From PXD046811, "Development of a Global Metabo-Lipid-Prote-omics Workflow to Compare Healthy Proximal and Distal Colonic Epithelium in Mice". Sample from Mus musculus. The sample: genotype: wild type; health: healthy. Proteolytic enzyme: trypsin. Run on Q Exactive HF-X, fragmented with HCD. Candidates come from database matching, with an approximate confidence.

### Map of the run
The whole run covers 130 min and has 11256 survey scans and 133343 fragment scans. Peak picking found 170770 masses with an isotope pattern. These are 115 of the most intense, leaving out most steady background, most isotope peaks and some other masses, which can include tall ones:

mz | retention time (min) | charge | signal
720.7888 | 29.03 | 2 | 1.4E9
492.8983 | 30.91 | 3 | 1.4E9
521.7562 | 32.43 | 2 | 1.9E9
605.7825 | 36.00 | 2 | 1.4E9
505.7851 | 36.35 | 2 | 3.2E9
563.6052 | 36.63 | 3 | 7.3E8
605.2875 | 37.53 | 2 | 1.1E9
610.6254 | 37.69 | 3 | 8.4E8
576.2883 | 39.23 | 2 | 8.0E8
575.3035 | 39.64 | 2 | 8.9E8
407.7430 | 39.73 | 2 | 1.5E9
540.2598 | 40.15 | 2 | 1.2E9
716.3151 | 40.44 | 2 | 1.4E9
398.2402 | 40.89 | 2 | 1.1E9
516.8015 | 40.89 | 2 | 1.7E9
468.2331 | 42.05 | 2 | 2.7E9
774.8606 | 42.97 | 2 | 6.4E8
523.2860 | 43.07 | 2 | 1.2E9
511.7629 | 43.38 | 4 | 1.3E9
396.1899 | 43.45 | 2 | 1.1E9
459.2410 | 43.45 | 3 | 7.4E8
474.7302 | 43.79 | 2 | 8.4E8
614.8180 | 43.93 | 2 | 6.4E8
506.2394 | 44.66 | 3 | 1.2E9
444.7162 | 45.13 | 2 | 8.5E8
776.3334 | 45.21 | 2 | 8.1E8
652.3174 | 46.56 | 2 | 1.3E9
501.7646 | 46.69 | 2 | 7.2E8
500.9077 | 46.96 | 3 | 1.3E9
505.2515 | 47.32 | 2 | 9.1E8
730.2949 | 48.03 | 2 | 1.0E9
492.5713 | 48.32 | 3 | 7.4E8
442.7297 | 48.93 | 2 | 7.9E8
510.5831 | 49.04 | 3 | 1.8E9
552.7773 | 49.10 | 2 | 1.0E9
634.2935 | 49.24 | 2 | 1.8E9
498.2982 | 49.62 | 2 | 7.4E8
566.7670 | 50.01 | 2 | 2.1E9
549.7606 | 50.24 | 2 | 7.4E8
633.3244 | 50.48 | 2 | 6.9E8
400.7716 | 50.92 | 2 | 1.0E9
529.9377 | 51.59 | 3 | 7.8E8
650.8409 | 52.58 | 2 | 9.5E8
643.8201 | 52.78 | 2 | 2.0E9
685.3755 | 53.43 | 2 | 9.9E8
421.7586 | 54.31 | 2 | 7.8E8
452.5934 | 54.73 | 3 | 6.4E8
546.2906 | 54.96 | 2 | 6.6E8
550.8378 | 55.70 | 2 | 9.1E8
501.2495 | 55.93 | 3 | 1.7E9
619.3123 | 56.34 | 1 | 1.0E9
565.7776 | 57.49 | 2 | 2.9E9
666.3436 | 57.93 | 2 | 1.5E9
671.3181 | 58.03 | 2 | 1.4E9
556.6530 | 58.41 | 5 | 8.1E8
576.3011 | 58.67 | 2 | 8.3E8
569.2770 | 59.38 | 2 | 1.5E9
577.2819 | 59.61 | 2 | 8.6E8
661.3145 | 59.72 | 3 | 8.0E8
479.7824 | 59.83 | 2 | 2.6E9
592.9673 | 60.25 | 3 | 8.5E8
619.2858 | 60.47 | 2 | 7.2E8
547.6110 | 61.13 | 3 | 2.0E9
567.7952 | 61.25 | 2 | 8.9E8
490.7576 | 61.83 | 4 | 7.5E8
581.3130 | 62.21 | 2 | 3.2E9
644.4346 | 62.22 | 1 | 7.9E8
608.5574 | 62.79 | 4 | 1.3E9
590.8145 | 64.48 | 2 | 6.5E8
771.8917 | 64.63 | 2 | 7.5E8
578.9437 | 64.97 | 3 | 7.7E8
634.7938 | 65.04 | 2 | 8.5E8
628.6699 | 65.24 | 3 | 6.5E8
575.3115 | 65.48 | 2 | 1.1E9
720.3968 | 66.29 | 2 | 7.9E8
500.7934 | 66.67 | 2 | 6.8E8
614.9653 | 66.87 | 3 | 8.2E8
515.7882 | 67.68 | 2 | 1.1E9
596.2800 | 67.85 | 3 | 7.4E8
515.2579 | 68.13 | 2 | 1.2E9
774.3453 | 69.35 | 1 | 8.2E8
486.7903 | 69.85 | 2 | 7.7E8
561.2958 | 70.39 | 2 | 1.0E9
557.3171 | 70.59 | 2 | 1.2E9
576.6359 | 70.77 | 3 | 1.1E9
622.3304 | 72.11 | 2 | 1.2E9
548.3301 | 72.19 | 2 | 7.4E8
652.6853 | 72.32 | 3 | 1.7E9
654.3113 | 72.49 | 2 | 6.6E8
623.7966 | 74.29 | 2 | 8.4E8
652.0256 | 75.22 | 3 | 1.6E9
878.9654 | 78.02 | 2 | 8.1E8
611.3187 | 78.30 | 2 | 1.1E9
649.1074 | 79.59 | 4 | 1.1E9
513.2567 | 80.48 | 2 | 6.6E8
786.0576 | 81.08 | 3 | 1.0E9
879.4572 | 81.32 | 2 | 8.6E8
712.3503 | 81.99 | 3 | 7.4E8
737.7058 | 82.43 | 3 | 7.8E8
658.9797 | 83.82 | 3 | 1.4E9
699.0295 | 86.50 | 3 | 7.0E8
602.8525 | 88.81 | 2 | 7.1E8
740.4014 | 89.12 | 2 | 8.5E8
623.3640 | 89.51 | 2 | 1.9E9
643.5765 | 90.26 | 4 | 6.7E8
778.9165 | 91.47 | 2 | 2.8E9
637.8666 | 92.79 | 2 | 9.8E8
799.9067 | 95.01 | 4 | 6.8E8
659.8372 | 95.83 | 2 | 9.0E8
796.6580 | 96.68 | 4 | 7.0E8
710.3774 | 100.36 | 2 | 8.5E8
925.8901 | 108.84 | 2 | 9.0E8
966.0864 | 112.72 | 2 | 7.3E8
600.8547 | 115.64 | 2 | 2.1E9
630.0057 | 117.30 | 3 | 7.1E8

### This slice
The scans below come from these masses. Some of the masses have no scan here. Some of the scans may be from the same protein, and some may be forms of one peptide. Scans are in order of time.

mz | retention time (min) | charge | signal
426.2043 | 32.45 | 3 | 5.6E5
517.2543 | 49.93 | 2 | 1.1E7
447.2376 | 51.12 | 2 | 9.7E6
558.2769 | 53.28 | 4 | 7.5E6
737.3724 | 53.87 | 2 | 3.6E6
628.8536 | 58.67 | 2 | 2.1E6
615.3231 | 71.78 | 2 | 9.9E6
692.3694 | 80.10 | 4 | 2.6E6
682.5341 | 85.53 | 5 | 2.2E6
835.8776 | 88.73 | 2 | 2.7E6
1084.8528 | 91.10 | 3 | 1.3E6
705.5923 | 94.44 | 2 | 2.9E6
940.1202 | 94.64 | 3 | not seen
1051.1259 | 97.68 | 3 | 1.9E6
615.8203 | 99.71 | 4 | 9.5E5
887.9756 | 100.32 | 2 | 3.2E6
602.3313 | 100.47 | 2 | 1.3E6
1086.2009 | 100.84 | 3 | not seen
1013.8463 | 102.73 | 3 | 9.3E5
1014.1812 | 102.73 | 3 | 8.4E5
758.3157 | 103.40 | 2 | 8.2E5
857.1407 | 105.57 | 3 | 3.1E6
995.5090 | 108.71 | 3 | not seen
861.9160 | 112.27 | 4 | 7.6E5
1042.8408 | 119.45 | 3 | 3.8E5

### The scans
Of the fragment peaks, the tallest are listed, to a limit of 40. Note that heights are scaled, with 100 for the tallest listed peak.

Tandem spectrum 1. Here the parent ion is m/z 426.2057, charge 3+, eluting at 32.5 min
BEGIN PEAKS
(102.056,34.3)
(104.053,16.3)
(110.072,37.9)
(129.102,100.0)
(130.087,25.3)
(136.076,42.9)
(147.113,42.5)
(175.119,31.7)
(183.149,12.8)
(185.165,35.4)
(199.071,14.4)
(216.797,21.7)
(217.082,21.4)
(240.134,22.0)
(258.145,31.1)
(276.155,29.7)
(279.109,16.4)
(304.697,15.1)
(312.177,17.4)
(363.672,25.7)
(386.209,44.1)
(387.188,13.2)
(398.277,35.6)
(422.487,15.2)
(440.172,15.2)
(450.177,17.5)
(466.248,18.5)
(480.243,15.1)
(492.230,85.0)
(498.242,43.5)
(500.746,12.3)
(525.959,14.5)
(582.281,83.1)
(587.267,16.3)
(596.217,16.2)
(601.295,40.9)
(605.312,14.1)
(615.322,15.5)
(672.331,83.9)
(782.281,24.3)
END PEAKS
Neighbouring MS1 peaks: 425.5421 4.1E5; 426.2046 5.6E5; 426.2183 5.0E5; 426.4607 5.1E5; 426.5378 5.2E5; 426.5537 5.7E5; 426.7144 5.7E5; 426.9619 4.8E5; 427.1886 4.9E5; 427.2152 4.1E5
Best hit: KVAVPGEC(cam)C(cam)EK, 0.99
From: CCN family member 3 (Ccn3, Q64299)
Peaks accounted for:
m/z 102.056: immonium E
m/z 129.102: y1-H2O
m/z 130.087: y1-NH3
m/z 147.113: y1
m/z 258.145: y2-H2O
m/z 276.155: y2
m/z 398.277: b4
m/z 440.172: y7^2
m/z 492.230: b9-H2O^2
m/z 596.217: y4
m/z 782.281: y6

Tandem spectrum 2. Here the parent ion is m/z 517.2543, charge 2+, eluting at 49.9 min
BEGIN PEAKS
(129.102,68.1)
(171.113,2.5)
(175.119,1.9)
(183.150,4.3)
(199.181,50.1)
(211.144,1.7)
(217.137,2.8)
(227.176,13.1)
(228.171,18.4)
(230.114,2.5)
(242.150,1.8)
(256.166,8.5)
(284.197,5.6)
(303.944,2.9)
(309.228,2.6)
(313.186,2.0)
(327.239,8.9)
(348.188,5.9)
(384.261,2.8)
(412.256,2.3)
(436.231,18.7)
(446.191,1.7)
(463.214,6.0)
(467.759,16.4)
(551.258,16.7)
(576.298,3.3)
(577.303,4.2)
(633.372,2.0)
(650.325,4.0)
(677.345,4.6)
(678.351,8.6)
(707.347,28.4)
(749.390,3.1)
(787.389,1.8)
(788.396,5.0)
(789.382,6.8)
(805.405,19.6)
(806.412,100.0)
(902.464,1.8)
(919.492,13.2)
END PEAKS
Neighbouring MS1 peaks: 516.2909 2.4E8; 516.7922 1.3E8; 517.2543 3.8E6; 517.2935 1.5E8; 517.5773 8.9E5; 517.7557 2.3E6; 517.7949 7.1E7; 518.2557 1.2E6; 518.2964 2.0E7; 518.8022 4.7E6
Best hit: MLQEDELR, 0.45; or something unlisted, 0.55
From: ADP-ribosylation factor 5 (Arf5, P84084), if the peptide is right
Peaks accounted for:
m/z 175.119: y1
m/z 217.137: a2
m/z 789.382: y6
m/z 902.464: y7
Another precursor seems to contribute: ILGATIDNSK, 2+, precursor 516.29. Ions: b2 227.176, b3 284.197, y3 348.188, y4 463.214, y5 576.298, y6 677.345, y8 805.405

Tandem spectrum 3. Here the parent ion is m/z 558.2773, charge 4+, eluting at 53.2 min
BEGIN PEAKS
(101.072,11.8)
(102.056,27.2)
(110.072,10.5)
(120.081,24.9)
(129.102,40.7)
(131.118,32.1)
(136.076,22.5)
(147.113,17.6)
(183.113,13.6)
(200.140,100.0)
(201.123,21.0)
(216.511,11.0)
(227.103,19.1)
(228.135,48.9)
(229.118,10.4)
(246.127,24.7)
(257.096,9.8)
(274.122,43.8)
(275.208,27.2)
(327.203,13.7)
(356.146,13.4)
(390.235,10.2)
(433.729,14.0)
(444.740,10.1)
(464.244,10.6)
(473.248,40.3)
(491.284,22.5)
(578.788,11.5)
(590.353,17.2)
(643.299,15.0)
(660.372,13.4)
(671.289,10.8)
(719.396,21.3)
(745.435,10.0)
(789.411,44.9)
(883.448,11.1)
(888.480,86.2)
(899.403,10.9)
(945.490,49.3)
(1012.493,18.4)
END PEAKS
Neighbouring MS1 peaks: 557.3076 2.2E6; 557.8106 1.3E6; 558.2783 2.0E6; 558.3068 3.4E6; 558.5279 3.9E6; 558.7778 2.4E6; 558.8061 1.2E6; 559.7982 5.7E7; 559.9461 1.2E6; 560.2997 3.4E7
Best hit: LC(cam)IVRPC(cam)EQEPEEVTDKK, 0.99
From: CCN family member 3 (Ccn3, Q64299)
Peaks accounted for:
m/z 101.072: immonium Q
m/z 102.056: immonium E
m/z 129.102: y1-H2O
m/z 147.113: y1
m/z 246.127: a2
m/z 274.122: b2
m/z 275.208: y2
m/z 356.146: int(EPE)
m/z 390.235: y3
m/z 464.244: y8-H2O^2
m/z 473.248: y8^2
m/z 491.284: y4
m/z 578.788: b9^2
m/z 590.353: y5
m/z 671.289: int(PEEVTD)
m/z 719.396: y6
m/z 945.490: y8
Another precursor seems to contribute: NIVEQAAATAK, 2+, precursor 558.31. Ions: b2 228.135, b3 327.203, y7 660.372, y8 789.411, y9 888.480

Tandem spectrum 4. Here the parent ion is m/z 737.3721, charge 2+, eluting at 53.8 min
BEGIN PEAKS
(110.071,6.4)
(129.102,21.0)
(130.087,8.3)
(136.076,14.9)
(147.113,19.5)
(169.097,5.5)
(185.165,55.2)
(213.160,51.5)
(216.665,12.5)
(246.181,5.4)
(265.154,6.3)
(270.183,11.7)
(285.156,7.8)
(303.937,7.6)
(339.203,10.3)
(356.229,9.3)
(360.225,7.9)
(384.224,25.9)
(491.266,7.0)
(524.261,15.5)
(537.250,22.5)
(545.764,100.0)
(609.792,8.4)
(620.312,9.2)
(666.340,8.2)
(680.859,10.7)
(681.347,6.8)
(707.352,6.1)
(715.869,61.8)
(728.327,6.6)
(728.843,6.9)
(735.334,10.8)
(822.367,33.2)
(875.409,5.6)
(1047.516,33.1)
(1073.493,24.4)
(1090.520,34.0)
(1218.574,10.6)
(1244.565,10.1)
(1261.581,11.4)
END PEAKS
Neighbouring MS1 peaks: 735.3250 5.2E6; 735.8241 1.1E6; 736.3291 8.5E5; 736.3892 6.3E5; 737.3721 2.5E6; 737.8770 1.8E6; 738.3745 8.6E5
Best hit: VLGNPK(carb)SDEMNVK, 0.90
From: Myosin light polypeptide 6 (Myl6, Q60605)
Peaks accounted for:
m/z 129.102: y1-H2O
m/z 130.087: y1-NH3
m/z 147.113: y1
m/z 185.165: a2
m/z 213.160: b2
m/z 246.181: y2
m/z 270.183: b3
m/z 285.156: int(LGN)
m/z 356.229: a4
m/z 360.225: y3
m/z 384.224: b4
m/z 491.266: y4
m/z 537.250: y9-NH3^2
m/z 545.764: y9^2
m/z 620.312: y5
m/z 735.334: y6
m/z 822.367: y7
m/z 1073.493: y9-NH3
m/z 1090.520: y9
m/z 1244.565: y11-NH3
m/z 1261.581: y11

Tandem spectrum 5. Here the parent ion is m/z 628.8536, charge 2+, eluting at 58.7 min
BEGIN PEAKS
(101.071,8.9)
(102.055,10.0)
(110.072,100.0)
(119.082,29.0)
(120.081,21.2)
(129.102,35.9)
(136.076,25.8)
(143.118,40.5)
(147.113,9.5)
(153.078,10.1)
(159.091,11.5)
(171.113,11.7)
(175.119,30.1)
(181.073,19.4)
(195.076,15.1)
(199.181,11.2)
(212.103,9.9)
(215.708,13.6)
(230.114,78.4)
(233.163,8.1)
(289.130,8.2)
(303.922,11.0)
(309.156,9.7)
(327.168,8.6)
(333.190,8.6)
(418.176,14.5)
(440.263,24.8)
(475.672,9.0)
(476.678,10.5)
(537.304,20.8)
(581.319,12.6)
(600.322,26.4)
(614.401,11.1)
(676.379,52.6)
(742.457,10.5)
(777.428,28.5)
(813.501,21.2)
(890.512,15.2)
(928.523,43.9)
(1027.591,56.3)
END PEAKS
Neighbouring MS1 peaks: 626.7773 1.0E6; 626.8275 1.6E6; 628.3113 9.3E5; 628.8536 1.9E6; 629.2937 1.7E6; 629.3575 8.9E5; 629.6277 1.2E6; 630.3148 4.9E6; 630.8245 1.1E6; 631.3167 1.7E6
Best hit: TQVDAQLQVVR, 0.99
From: E3 ubiquitin-protein ligase BRE1A (Rnf20, Q5DTM8)
Peaks accounted for:
m/z 101.071: immonium Q
m/z 175.119: y1
m/z 212.103: b2-H2O
m/z 230.114: b2
m/z 614.401: y5
m/z 742.457: y6
m/z 813.501: y7
m/z 928.523: y8
m/z 1027.591: y9

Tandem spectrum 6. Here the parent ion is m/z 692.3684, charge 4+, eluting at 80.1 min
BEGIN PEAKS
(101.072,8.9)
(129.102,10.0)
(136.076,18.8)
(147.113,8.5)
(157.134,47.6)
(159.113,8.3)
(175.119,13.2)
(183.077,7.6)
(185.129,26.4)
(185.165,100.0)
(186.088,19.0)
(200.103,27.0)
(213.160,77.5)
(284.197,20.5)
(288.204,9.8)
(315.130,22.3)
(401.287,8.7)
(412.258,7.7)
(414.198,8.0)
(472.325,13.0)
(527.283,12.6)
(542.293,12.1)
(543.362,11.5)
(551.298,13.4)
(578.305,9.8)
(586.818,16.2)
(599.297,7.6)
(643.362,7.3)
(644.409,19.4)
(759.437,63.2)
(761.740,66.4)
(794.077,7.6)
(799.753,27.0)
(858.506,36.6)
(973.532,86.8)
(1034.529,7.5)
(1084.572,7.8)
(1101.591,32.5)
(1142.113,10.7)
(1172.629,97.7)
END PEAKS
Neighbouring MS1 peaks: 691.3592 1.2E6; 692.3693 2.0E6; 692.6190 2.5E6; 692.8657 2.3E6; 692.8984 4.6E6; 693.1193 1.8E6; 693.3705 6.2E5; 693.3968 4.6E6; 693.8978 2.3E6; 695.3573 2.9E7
Best hit: ALGQNPTNAEVLKVLGNPKSDEMNVK, 0.60; or something unlisted, 0.40
From: Myosin light polypeptide 6 (Myl6, Q60605), if the peptide is right
Peaks accounted for:
m/z 101.072: immonium Q
m/z 129.102: y1-H2O
m/z 147.113: y1
m/z 157.134: a2
m/z 185.129: b2
m/z 761.740: y21^3
m/z 799.753: y22^3
m/z 1084.572: y20-H2O^2
m/z 1142.113: y21^2
Another precursor seems to contribute: VIAQDVDTAALLR, 2+, precursor 692.89. Ions: y1 175.119, b2 213.160, b3 284.197, y2 288.204, y3 401.287, b4 412.258, y4 472.325, b5 527.283, y5 543.362, y6 644.409, y7 759.437, y8 858.506, y9 973.532, y10 1101.591, y11 1172.629

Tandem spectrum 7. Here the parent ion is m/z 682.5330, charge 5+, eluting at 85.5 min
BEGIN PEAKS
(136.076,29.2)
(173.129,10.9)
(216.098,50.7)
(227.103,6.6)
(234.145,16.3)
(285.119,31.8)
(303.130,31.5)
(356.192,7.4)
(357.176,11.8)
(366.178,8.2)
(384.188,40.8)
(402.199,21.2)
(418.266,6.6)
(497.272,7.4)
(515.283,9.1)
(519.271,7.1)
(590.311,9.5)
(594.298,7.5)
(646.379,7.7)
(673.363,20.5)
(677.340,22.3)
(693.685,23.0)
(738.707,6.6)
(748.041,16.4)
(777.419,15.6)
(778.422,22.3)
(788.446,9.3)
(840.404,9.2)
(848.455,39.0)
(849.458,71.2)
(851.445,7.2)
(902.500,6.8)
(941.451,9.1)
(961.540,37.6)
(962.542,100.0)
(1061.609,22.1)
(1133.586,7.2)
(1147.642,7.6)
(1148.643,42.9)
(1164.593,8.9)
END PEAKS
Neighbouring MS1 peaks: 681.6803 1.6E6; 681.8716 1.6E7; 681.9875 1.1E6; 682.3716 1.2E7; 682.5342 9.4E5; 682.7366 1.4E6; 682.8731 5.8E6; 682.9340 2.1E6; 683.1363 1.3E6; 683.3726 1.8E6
Best hit: RVALMGGSHGGFLSC(cam)HLIGQYPETYSAC(cam)IAR, 0.90
From: Acylamino-acid-releasing enzyme (Apeh, Q8R146)
Peaks accounted for:
m/z 136.076: immonium Y
m/z 519.271: y4
m/z 590.311: y5
m/z 594.298: b17^3
m/z 677.340: y6
m/z 693.685: b20^3
m/z 748.041: b21^3
m/z 840.404: y7
m/z 941.451: y8
Another precursor seems to contribute: TNSVIAMDLAISK, 2+, precursor 681.87. Ions: b2 216.098, y2 234.145, b3 303.130, b4 402.199, y4 418.266, b5 515.283, y6 646.379, y7 777.419, y8 848.455, y9 961.540, y11 1147.642

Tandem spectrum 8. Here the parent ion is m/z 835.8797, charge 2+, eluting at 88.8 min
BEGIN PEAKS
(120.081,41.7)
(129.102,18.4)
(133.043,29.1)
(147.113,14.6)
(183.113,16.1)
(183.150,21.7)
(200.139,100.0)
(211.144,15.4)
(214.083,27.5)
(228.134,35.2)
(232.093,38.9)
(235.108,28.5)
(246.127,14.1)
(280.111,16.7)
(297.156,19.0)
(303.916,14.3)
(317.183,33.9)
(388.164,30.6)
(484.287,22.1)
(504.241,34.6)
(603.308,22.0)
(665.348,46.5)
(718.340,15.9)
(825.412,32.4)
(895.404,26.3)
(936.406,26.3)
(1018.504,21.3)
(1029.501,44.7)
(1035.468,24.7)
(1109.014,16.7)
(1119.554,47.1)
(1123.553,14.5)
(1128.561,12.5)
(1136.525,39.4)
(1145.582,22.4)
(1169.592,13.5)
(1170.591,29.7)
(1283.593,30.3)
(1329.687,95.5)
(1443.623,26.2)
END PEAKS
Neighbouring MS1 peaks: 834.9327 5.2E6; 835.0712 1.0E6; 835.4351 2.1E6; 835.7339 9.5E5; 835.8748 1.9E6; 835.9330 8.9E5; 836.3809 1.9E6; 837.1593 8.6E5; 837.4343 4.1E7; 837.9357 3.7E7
Best hit: NIC(cam)FTVW(diox)DVGGQDK, 0.90
From: ADP-ribosylation factor 5 (Arf5, P84084) (or a close relative)
Peaks accounted for:
m/z 120.081: immonium F
m/z 129.102: y1-H2O
m/z 133.043: immonium C(cam)
m/z 147.113: y1
m/z 200.139: a2
m/z 228.134: b2
m/z 388.164: b3
m/z 504.241: y5
m/z 603.308: y6
m/z 718.340: y7
m/z 936.406: y8
m/z 1035.468: y9
m/z 1136.525: y10
m/z 1283.593: y11
m/z 1443.623: y12

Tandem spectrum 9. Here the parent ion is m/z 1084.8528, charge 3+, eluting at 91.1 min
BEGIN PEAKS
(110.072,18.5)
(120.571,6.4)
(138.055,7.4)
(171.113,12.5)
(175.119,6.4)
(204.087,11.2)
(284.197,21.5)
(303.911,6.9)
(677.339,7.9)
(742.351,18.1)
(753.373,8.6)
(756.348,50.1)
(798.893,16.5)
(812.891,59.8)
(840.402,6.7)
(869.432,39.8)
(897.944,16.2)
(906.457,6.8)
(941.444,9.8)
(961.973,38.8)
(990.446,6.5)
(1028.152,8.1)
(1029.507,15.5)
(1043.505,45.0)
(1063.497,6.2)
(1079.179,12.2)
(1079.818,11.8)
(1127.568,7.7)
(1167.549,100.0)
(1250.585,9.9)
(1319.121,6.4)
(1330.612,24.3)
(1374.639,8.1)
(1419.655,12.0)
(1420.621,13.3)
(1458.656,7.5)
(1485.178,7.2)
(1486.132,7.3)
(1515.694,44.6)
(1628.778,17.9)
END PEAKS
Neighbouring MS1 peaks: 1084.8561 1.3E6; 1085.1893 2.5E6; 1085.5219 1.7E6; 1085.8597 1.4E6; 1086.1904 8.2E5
Relative to scan 7, the neutral mass is about 156.09 Da lighter. Shared peaks include that scan's y6, y7 and y8.
Best hit: VALMGGSHGGFLSC(cam)HLIGQYPETYSAC(cam)IAR, 0.99
From: Acylamino-acid-releasing enzyme (Apeh, Q8R146)
Peaks accounted for:
m/z 110.072: immonium H
m/z 171.113: b2
m/z 175.119: y1
m/z 284.197: b3
m/z 677.339: y6
m/z 753.373: b8
m/z 756.348: b15^2
m/z 812.891: b16^2
m/z 840.402: y7
m/z 869.432: b17^2
m/z 897.944: b18^2
m/z 941.444: y8
m/z 961.973: b19^2
m/z 1028.152: y28^3
m/z 1043.505: b20^2
m/z 1063.497: y18^2
m/z 1079.179: prec-NH3^3
m/z 1127.568: b12
m/z 1167.549: y10
m/z 1250.585: y22^2
m/z 1319.121: y23^2
m/z 1330.612: y11
m/z 1374.639: b14
m/z 1419.655: y26^2
m/z 1485.178: y27^2
m/z 1515.694: y13
m/z 1628.778: y14

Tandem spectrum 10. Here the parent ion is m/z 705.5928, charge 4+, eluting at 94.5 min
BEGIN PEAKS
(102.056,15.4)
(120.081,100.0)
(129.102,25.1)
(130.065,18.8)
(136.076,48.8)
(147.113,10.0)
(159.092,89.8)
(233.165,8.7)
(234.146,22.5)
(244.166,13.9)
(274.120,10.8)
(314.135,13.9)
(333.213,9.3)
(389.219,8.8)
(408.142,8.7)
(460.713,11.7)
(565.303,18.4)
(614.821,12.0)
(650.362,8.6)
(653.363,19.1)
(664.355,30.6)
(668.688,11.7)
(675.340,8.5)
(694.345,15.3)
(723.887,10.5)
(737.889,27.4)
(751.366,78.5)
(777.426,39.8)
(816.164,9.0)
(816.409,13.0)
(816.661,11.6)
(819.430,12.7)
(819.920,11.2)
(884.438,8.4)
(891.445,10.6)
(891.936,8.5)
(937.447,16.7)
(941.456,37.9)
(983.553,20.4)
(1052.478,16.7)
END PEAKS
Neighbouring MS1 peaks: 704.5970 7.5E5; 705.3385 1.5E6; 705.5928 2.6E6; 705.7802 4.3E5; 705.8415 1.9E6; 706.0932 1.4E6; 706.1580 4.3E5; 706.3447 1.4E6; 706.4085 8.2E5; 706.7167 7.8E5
Best hit: KPDQAIKGDQFVFYEDWGETMVSK with an M+1 precursor, 0.99
From: Acylamino-acid-releasing enzyme (Apeh, Q8R146)
Peaks accounted for:
m/z 102.056: immonium E
m/z 120.081: immonium F
m/z 129.102: y1-H2O
m/z 136.076: immonium Y
m/z 147.113: y1
m/z 159.092: immonium W
m/z 234.146: y2
m/z 333.213: y3
m/z 408.142: int(YED)
m/z 460.713: y8-NH3^2
m/z 565.303: y5
m/z 614.821: b11^2
m/z 653.363: b6
m/z 664.355: b12^2
m/z 694.345: y6
m/z 737.889: b13^2
m/z 751.366: y7
m/z 937.447: y8
m/z 941.456: b16^2
m/z 1052.478: y9

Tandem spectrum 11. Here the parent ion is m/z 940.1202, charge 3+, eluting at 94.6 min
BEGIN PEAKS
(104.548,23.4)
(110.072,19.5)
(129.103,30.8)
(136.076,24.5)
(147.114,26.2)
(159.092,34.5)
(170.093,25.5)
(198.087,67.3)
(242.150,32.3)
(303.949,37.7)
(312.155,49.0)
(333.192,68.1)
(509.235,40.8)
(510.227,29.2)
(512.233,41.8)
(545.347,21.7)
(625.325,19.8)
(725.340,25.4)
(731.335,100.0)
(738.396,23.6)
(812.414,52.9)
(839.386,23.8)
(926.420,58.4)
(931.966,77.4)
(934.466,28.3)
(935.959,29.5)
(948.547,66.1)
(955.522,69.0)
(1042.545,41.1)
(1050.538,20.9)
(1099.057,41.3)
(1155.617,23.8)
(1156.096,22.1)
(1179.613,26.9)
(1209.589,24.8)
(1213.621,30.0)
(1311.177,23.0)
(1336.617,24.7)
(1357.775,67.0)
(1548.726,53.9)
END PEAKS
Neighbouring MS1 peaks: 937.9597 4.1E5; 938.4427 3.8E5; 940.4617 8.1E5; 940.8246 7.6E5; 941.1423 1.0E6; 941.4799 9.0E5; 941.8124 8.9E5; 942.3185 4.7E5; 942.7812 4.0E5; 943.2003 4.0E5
Best hit: KPDQAIKGDQFVFYEDWGETMVSK, 0.50; or something unlisted, 0.50
From: Acylamino-acid-releasing enzyme (Apeh, Q8R146), if the peptide is right
Peaks accounted for:
m/z 129.103: y1-H2O
m/z 136.076: immonium Y
m/z 147.114: y1
m/z 159.092: immonium W
m/z 1336.617: b23^2

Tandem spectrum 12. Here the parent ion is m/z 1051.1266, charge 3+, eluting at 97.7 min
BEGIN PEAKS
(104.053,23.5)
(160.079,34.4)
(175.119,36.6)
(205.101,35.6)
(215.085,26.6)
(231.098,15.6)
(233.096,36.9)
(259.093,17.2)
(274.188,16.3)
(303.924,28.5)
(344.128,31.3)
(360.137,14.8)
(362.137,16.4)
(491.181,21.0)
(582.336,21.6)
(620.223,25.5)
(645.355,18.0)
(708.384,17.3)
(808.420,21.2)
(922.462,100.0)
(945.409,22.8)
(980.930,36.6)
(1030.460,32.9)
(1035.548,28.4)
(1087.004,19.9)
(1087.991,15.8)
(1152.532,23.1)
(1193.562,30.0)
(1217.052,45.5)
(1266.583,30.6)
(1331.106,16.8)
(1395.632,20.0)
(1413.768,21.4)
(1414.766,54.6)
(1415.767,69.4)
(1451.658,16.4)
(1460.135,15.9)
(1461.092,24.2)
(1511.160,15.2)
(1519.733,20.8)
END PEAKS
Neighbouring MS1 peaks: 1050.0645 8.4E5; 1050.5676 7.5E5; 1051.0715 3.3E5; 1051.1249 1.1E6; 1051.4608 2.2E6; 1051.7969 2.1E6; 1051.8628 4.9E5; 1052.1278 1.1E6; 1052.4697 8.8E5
Best hit: MTEEEVEMLVAGHEDSNGC(cam)INYEAFVR + a sodium ion in place of a proton (+21.982 Da) (site open), 0.90
From: Myosin light polypeptide 6 (Myl6, Q60605)
Peaks accounted for:
m/z 104.053: immonium M
m/z 175.119: y1
m/z 205.101: a2
m/z 215.085: b2-H2O
m/z 233.096: b2
m/z 274.188: y2
m/z 344.128: b3-H2O
m/z 362.137: b3
m/z 491.181: b4
m/z 620.223: b5
m/z 945.409: y16^2
m/z 980.930: y17^2
m/z 1030.460: y18^2
m/z 1087.004: y19^2
m/z 1152.532: y20^2
m/z 1193.562: y9
m/z 1217.052: y21^2
m/z 1266.583: y22^2
m/z 1331.106: y23^2
m/z 1395.632: y24^2
m/z 1451.658: y12
m/z 1460.135: y25^2

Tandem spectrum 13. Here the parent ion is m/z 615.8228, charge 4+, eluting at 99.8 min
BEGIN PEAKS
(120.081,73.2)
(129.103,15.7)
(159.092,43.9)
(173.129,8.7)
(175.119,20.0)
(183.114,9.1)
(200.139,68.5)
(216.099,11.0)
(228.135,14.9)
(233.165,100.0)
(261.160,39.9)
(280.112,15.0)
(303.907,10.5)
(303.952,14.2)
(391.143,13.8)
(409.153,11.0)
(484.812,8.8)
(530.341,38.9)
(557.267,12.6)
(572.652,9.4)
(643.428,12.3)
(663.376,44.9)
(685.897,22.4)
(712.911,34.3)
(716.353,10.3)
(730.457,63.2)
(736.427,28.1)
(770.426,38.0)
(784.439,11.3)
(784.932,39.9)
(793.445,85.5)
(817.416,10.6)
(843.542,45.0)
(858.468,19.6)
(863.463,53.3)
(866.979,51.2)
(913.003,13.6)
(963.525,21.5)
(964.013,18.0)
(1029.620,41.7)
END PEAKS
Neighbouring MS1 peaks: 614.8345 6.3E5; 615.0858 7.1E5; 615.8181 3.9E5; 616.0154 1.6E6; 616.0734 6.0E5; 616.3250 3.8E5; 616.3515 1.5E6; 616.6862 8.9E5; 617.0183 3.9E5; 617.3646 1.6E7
Best hit: NIC(cam)FTVWDVGGQDKIRPLWR, 0.90
From: ADP-ribosylation factor 5 (Arf5, P84084) (or a close relative)
Peaks accounted for:
m/z 120.081: immonium F
m/z 159.092: immonium W
m/z 175.119: y1
m/z 200.139: a2
m/z 228.135: b2
m/z 391.143: int(C(cam)FT-H2O)
m/z 409.153: int(C(cam)FT)
m/z 484.812: y7^2
m/z 663.376: y11^2
m/z 712.911: y12^2
m/z 770.426: y13^2
m/z 863.463: y14^2
m/z 913.003: y15^2
m/z 963.525: y16^2
Another precursor seems to contribute: IFNTNNLWISLGAVKR, 3+, precursor 616.02. Ions: b2 261.160, y5 530.341, y6 643.428, y7 730.457, y8 843.542, y9 1029.620

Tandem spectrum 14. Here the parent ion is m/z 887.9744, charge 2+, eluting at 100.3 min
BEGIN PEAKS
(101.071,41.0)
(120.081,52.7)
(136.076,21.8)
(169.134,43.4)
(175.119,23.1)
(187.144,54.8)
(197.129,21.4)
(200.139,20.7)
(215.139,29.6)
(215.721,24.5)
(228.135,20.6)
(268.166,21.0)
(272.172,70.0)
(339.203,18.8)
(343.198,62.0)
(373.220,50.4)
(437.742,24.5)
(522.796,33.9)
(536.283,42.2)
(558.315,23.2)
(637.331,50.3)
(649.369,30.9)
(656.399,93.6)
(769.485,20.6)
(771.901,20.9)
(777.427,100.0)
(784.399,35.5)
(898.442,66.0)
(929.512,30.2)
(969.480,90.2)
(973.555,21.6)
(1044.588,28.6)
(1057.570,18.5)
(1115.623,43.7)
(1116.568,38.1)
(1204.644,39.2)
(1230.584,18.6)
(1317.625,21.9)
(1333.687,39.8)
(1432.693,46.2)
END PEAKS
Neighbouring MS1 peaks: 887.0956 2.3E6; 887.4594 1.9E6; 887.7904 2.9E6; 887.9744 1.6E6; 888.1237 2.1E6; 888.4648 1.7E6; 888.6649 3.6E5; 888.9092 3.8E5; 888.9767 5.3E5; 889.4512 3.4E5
Best hit: TIQVEFQC(cam)LPGEIIK, 0.99
From: CCN family member 3 (Ccn3, Q64299)
Peaks accounted for:
m/z 101.071: immonium Q
m/z 120.081: immonium F
m/z 187.144: a2
m/z 197.129: b2-H2O
m/z 215.139: b2
m/z 268.166: int(LPG)
m/z 343.198: b3
m/z 656.399: y6
m/z 769.485: y7
m/z 771.901: y13-H2O^2
m/z 929.512: y8
m/z 1057.570: y9
m/z 1204.644: y10
m/z 1333.687: y11

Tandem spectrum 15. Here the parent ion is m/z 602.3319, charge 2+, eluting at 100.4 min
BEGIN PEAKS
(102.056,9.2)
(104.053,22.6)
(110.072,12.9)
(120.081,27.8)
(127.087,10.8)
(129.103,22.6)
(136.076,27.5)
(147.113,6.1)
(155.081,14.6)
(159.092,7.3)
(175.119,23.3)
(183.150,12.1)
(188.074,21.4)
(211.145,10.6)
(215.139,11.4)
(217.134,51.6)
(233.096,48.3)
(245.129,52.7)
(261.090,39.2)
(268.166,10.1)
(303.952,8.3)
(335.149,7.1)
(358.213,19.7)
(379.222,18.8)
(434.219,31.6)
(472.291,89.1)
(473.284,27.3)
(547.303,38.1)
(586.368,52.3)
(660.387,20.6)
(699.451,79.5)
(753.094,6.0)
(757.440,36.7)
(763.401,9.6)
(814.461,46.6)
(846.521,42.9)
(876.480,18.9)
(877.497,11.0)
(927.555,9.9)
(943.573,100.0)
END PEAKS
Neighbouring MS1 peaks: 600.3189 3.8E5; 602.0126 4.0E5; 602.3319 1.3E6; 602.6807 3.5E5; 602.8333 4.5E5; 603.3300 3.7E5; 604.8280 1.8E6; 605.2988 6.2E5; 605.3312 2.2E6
Best hit: MEPFLLNAIR, 0.99
From: TRPM8 channel-associated factor 2 (Tcaf2, Q921K8)
Peaks accounted for:
m/z 102.056: immonium E
m/z 104.053: immonium M
m/z 120.081: immonium F
m/z 175.119: y1
m/z 217.134: int(PF-CO)
m/z 233.096: a2
m/z 245.129: int(PF)
m/z 261.090: b2
m/z 358.213: int(PFL)
m/z 472.291: y8^2
m/z 473.284: y4
m/z 586.368: y5
m/z 699.451: y6
m/z 846.521: y7
m/z 943.573: y8

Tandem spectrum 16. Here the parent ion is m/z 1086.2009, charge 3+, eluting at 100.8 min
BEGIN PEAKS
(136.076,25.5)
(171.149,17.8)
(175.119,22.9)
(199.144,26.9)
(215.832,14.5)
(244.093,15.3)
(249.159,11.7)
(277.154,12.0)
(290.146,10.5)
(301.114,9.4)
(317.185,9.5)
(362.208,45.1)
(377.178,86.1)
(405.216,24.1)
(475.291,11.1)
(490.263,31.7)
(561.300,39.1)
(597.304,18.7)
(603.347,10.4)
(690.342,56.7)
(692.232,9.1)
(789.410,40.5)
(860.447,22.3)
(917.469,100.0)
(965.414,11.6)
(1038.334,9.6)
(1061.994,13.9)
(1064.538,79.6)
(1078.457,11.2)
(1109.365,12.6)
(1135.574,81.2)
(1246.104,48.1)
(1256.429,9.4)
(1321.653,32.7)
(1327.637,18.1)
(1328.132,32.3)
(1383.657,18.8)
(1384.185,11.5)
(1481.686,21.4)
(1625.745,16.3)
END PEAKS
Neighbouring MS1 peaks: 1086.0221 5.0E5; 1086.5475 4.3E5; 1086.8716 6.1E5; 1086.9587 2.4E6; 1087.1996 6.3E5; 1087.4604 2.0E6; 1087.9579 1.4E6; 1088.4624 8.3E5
Best hit: VVYLQYPSLAPHHQC(cam)SQLFLYDWYTK, 0.90
From: Acylamino-acid-releasing enzyme (Apeh, Q8R146)
Peaks accounted for:
m/z 136.076: immonium Y
m/z 171.149: a2
m/z 199.144: b2
m/z 362.208: b3
m/z 405.216: int(YLQ)
m/z 475.291: b4
m/z 597.304: y4
m/z 603.347: b5
m/z 1061.994: y16^2
m/z 1246.104: y20^2
m/z 1321.653: b22-H2O^2
m/z 1327.637: y21^2
m/z 1328.132: y21^2 iso1
Another precursor seems to contribute: DQGSC(cam)GSC(cam)WAFGAVEAISDR, 2+, precursor 1086.96. Ions: y1 175.119, b2 244.093, y2 290.146, b3 301.114, y3 377.178, y4 490.263, y5 561.300, y6 690.342, b7 692.232, y7 789.410, y8 860.447, y9 917.469, b9 1038.334, y10 1064.538, y11 1135.574, y13 1481.686, y15 1625.745

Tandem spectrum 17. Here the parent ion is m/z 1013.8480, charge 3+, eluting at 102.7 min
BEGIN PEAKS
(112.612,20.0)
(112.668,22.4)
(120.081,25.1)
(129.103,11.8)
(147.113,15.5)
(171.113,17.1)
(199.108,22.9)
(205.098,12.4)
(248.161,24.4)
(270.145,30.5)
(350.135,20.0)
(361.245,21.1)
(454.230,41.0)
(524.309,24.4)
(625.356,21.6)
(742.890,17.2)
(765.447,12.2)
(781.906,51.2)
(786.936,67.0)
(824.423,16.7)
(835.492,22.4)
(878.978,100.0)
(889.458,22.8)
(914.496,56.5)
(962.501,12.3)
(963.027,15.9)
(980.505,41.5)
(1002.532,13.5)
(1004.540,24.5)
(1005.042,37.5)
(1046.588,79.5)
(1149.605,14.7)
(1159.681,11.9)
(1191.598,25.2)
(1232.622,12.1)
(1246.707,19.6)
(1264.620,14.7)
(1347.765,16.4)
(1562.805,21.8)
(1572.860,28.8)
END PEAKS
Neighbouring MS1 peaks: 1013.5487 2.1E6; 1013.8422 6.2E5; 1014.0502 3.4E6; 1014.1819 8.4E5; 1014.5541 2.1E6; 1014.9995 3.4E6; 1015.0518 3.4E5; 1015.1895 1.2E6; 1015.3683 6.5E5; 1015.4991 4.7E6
Best hit: SDFVKDYPRPIMPNMVFIGGINC(cam)LQK, 0.60; or something unlisted, 0.40
From: UDP-glucuronosyltransferase 1A1 (Ugt1a1, Q63886), if the peptide is right
Peaks accounted for:
m/z 120.081: immonium F
m/z 129.103: y1-H2O
m/z 147.113: y1
m/z 350.135: b3
m/z 889.458: y8
m/z 1002.532: y9
m/z 1149.605: y10
Another precursor seems to contribute: TPAPSPQTSLPNPITYLTK, 2+, precursor 1013.55. Ions: b2 199.108, y2 248.161, b3 270.145, y3 361.245, b5 454.230, y4 524.309, y5 625.356, y7 835.492, b10 980.505, y9 1046.588, y10 1159.681, b12 1191.598, y11 1246.707, y14 1572.860

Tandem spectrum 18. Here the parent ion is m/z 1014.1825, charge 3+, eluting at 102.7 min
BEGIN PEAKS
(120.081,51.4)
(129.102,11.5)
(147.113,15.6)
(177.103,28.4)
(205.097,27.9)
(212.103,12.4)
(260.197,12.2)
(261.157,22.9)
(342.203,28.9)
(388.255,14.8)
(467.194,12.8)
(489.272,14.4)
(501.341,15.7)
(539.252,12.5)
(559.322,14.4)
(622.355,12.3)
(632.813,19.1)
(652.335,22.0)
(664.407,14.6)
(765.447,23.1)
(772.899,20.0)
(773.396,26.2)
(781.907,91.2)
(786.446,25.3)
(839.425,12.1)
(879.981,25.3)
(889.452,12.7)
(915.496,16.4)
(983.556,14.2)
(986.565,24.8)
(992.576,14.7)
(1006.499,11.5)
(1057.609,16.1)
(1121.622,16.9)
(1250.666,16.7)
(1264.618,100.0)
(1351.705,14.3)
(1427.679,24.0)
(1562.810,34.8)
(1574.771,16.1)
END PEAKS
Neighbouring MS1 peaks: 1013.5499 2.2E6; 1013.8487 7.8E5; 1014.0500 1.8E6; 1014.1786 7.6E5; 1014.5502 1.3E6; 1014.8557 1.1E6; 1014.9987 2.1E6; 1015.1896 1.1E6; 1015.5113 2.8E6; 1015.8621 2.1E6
Best hit: SDFVKDYPRPIMPNMVFIGGINC(cam)LQK with an M+1 precursor, 0.25; or something unlisted, 0.75
From: UDP-glucuronosyltransferase 1A1 (Ugt1a1, Q63886), if the peptide is right
Peaks accounted for:
m/z 120.081: immonium F
m/z 129.102: y1-H2O
m/z 147.113: y1
m/z 388.255: y3
m/z 889.452: y8

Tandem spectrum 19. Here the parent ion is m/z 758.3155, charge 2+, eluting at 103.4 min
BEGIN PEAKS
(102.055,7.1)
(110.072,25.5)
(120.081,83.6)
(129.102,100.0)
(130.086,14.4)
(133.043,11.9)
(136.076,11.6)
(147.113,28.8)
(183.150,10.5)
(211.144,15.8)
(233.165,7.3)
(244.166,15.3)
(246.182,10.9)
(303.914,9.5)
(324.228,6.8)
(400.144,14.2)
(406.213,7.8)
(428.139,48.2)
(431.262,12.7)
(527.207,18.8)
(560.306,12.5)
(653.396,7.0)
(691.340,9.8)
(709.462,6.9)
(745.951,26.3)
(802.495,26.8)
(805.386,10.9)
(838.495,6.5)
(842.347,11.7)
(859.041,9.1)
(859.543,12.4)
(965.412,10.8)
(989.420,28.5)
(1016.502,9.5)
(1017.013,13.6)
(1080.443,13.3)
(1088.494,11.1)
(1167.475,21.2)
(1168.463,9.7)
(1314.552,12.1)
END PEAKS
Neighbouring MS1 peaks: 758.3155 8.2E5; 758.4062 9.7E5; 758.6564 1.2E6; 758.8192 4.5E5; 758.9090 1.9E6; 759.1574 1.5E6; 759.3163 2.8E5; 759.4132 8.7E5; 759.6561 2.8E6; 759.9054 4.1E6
Best hit: C(pyrocam)FHVFC(cam)FEC(cam)VK, 0.70; or something unlisted, 0.30
From: E3 ubiquitin-protein ligase BRE1A (Rnf20, Q5DTM8), if the peptide is right
Peaks accounted for:
m/z 102.055: immonium E
m/z 110.072: immonium H
m/z 120.081: immonium F
m/z 129.102: y1-H2O
m/z 130.086: y1-NH3
m/z 133.043: immonium C(cam)
m/z 147.113: y1
m/z 246.182: y2
m/z 400.144: a3
m/z 406.213: y3
m/z 428.139: b3
m/z 527.207: b4
m/z 842.347: y6
m/z 989.420: y7
m/z 1088.494: y8

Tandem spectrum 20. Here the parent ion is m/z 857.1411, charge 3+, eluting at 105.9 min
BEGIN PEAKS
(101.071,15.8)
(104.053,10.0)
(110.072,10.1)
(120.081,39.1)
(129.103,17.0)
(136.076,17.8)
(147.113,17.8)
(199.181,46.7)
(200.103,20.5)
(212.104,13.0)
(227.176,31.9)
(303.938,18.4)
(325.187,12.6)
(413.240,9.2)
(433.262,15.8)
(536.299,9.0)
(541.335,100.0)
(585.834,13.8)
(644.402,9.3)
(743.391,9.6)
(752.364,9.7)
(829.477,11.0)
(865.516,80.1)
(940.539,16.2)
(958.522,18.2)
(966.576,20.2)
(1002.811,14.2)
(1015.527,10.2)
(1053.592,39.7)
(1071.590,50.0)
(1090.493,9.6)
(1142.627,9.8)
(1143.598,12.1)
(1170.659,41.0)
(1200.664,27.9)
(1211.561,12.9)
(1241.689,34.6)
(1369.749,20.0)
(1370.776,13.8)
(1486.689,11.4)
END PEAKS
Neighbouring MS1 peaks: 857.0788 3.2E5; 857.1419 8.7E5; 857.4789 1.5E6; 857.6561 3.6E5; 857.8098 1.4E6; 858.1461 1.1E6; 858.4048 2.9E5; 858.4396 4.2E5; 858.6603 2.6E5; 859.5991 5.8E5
Best hit: LLTIDRDLMVAQFSTPNLPPSLK, 0.99
From: Acylamino-acid-releasing enzyme (Apeh, Q8R146)
Peaks accounted for:
m/z 101.071: immonium Q
m/z 104.053: immonium M
m/z 120.081: immonium F
m/z 129.103: y1-H2O
m/z 147.113: y1
m/z 199.181: a2
m/z 200.103: int(AQ)
m/z 212.104: int(PN)
m/z 227.176: b2
m/z 325.187: int(PNL)
m/z 433.262: y8^2
m/z 536.299: b9^2
m/z 541.335: y5
m/z 585.834: b10^2
m/z 865.516: y8
m/z 1053.592: y10
m/z 1071.590: b9
m/z 1170.659: b10
m/z 1200.664: y11
m/z 1241.689: b11
m/z 1369.749: b12

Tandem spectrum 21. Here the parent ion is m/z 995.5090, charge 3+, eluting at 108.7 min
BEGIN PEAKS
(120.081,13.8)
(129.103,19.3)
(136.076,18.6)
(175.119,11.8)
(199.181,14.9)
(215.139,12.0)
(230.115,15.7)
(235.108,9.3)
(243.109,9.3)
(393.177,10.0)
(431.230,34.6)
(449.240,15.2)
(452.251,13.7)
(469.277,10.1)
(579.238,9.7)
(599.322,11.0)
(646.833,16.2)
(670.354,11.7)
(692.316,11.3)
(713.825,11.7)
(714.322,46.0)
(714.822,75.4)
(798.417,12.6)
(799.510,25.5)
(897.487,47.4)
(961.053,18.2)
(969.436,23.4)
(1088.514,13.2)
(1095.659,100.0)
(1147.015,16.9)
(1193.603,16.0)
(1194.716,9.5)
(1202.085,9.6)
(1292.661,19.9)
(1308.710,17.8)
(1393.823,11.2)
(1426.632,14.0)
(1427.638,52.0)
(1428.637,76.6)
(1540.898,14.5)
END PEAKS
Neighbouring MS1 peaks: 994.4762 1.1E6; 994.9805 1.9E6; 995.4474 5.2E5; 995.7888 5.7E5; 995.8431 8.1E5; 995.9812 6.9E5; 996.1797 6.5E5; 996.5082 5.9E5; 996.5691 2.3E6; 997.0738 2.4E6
Best hit: ILQNIQVFDFTFSPEEM(ox)KQLDALNK, 0.60; or something unlisted, 0.40
From: Aldo-keto reductase family 1 member A1 (Akr1a1, Q9JII6), if the peptide is right
Peaks accounted for:
m/z 120.081: immonium F
m/z 129.103: y1-H2O
m/z 199.181: a2
m/z 452.251: b4-NH3
m/z 469.277: b4
m/z 1088.514: y18^2
m/z 1202.085: y20^2

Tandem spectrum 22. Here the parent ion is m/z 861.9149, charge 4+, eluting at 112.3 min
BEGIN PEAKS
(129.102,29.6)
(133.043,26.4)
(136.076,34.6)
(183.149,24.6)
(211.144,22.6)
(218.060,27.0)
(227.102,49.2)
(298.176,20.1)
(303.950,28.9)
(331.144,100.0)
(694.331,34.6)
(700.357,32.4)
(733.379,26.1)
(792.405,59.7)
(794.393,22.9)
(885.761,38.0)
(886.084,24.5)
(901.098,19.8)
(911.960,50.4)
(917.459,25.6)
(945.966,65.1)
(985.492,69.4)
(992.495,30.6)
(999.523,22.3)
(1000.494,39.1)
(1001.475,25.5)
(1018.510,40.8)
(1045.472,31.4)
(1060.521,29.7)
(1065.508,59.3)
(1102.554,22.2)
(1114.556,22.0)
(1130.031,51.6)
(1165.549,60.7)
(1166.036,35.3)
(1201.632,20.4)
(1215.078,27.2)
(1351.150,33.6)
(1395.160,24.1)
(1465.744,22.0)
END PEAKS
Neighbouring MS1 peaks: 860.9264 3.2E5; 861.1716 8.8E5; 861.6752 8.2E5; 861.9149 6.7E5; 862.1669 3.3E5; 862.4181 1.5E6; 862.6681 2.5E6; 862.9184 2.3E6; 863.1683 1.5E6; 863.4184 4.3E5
Best hit: SRTWYVQATC(cam)ATQGTGLYDGLDWLSHELSK with an M+1 precursor, 0.90
From: ADP-ribosylation factor 5 (Arf5, P84084)
Peaks accounted for:
m/z 129.102: y1-H2O
m/z 133.043: immonium C(cam)
m/z 136.076: immonium Y
m/z 694.331: b5
m/z 700.357: y6
m/z 917.459: y16^2
m/z 945.966: y17^2
m/z 992.495: b8
m/z 999.523: y8
m/z 1001.475: y18-NH3^2
m/z 1060.521: y19^2
m/z 1114.556: y9
m/z 1165.549: b21^2

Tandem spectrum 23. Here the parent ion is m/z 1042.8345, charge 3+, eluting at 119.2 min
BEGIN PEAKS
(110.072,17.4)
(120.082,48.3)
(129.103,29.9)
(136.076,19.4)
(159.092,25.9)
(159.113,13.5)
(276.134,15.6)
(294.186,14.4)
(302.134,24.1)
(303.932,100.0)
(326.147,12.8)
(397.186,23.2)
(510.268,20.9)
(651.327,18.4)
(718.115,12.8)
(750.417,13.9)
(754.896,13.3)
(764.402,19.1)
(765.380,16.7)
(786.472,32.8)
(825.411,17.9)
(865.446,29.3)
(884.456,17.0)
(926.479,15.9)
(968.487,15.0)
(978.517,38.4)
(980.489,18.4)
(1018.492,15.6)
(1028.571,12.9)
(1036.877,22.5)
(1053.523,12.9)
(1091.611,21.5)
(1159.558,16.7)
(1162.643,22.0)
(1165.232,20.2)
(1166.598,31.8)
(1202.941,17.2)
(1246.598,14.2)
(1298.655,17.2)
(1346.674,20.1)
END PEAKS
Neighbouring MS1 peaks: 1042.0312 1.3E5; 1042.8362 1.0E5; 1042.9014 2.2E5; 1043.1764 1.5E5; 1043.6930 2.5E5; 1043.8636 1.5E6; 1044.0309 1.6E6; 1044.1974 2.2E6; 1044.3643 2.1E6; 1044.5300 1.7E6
Best hit: STHALSEVEVESDSFMNTVLWLHTHLGS, 0.90
From: Acylamino-acid-releasing enzyme (Apeh, Q8R146)
Peaks accounted for:
m/z 110.072: immonium H
m/z 120.082: immonium F
m/z 159.092: immonium W
m/z 326.147: b3
m/z 397.186: b4
m/z 510.268: b5
m/z 651.327: y6
m/z 754.896: y13^2
m/z 764.402: y7
m/z 825.411: b8
m/z 1053.523: b10
m/z 1162.643: y10

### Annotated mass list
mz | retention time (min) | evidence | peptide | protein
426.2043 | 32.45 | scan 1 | KVAVPGEC(cam)C(cam)EK | Ccn3
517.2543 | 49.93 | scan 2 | MLQEDELR (only a guess) | Arf5, if the peptide is right
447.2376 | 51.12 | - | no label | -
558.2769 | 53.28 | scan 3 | LC(cam)IVRPC(cam)EQEPEEVTDKK | Ccn3
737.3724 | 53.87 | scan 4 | VLGNPK(carb)SDEMNVK | Myl6
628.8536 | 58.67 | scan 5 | TQVDAQLQVVR | Rnf20
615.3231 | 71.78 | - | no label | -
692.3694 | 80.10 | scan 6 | ALGQNPTNAEVLKVLGNPKSDEMNVK (uncertain) | Myl6, if the peptide is right
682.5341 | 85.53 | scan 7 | RVALMGGSHGGFLSC(cam)HLIGQYPETYSAC(cam)IAR | Apeh
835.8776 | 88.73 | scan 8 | NIC(cam)FTVW(diox)DVGGQDK | Arf5 (or a close relative)
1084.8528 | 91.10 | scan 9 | VALMGGSHGGFLSC(cam)HLIGQYPETYSAC(cam)IAR | Apeh
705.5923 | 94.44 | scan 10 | KPDQAIKGDQFVFYEDWGETMVSK with an M+1 precursor | Apeh
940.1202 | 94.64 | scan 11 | KPDQAIKGDQFVFYEDWGETMVSK (only a guess) | Apeh, if the peptide is right
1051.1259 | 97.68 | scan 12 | MTEEEVEMLVAGHEDSNGC(cam)INYEAFVR with a sodium ion in place of a proton (+21.982 Da) (unlocalised) | Myl6
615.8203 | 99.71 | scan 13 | NIC(cam)FTVWDVGGQDKIRPLWR | Arf5 (or a close relative)
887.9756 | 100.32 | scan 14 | TIQVEFQC(cam)LPGEIIK | Ccn3
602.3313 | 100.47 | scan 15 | MEPFLLNAIR | Tcaf2
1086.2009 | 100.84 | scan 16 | VVYLQYPSLAPHHQC(cam)SQLFLYDWYTK | Apeh
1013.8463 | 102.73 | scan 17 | SDFVKDYPRPIMPNMVFIGGINC(cam)LQK (uncertain) | Ugt1a1, if the peptide is right
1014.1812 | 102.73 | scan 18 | SDFVKDYPRPIMPNMVFIGGINC(cam)LQK with an M+1 precursor (only a guess) | Ugt1a1, if the peptide is right
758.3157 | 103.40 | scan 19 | C(pyrocam)FHVFC(cam)FEC(cam)VK (uncertain) | Rnf20, if the peptide is right
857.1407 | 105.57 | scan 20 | LLTIDRDLMVAQFSTPNLPPSLK | Apeh
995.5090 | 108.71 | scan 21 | ILQNIQVFDFTFSPEEM(ox)KQLDALNK (uncertain) | Akr1a1, if the peptide is right
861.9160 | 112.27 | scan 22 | SRTWYVQATC(cam)ATQGTGLYDGLDWLSHELSK with an M+1 precursor | Arf5
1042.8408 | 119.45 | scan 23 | STHALSEVEVESDSFMNTVLWLHTHLGS | Apeh

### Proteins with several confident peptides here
- Scans 1, 3 and 14: 3 peptides of CCN family member 3 (Ccn3, Q64299). These scans cover residues 154-164, 240-257 and 305-319 of its 354 residues.
- Scans 4 and 12: 2 peptides of Myosin light polypeptide 6 (Myl6, Q60605). These scans cover residues 51-63 and 120-146 of its 151 residues. Scan 6 may belong here too.
- Scans 7, 9, 10, 16, 20 and 23: 6 peptides of Acylamino-acid-releasing enzyme (Apeh, Q8R146). These scans cover residues 196-219, 314-339, 412-434, 580-610 and 705-732 of its 732 residues. Scan 11 may belong here too.
- Scans 8, 13 and 22: 3 peptides of ADP-ribosylation factor 5 (Arf5, P84084). These scans cover residues 60-79 and 150-179 of its 180 residues. 2 of the peptides could also come from a close relative. Scan 2 may belong here too.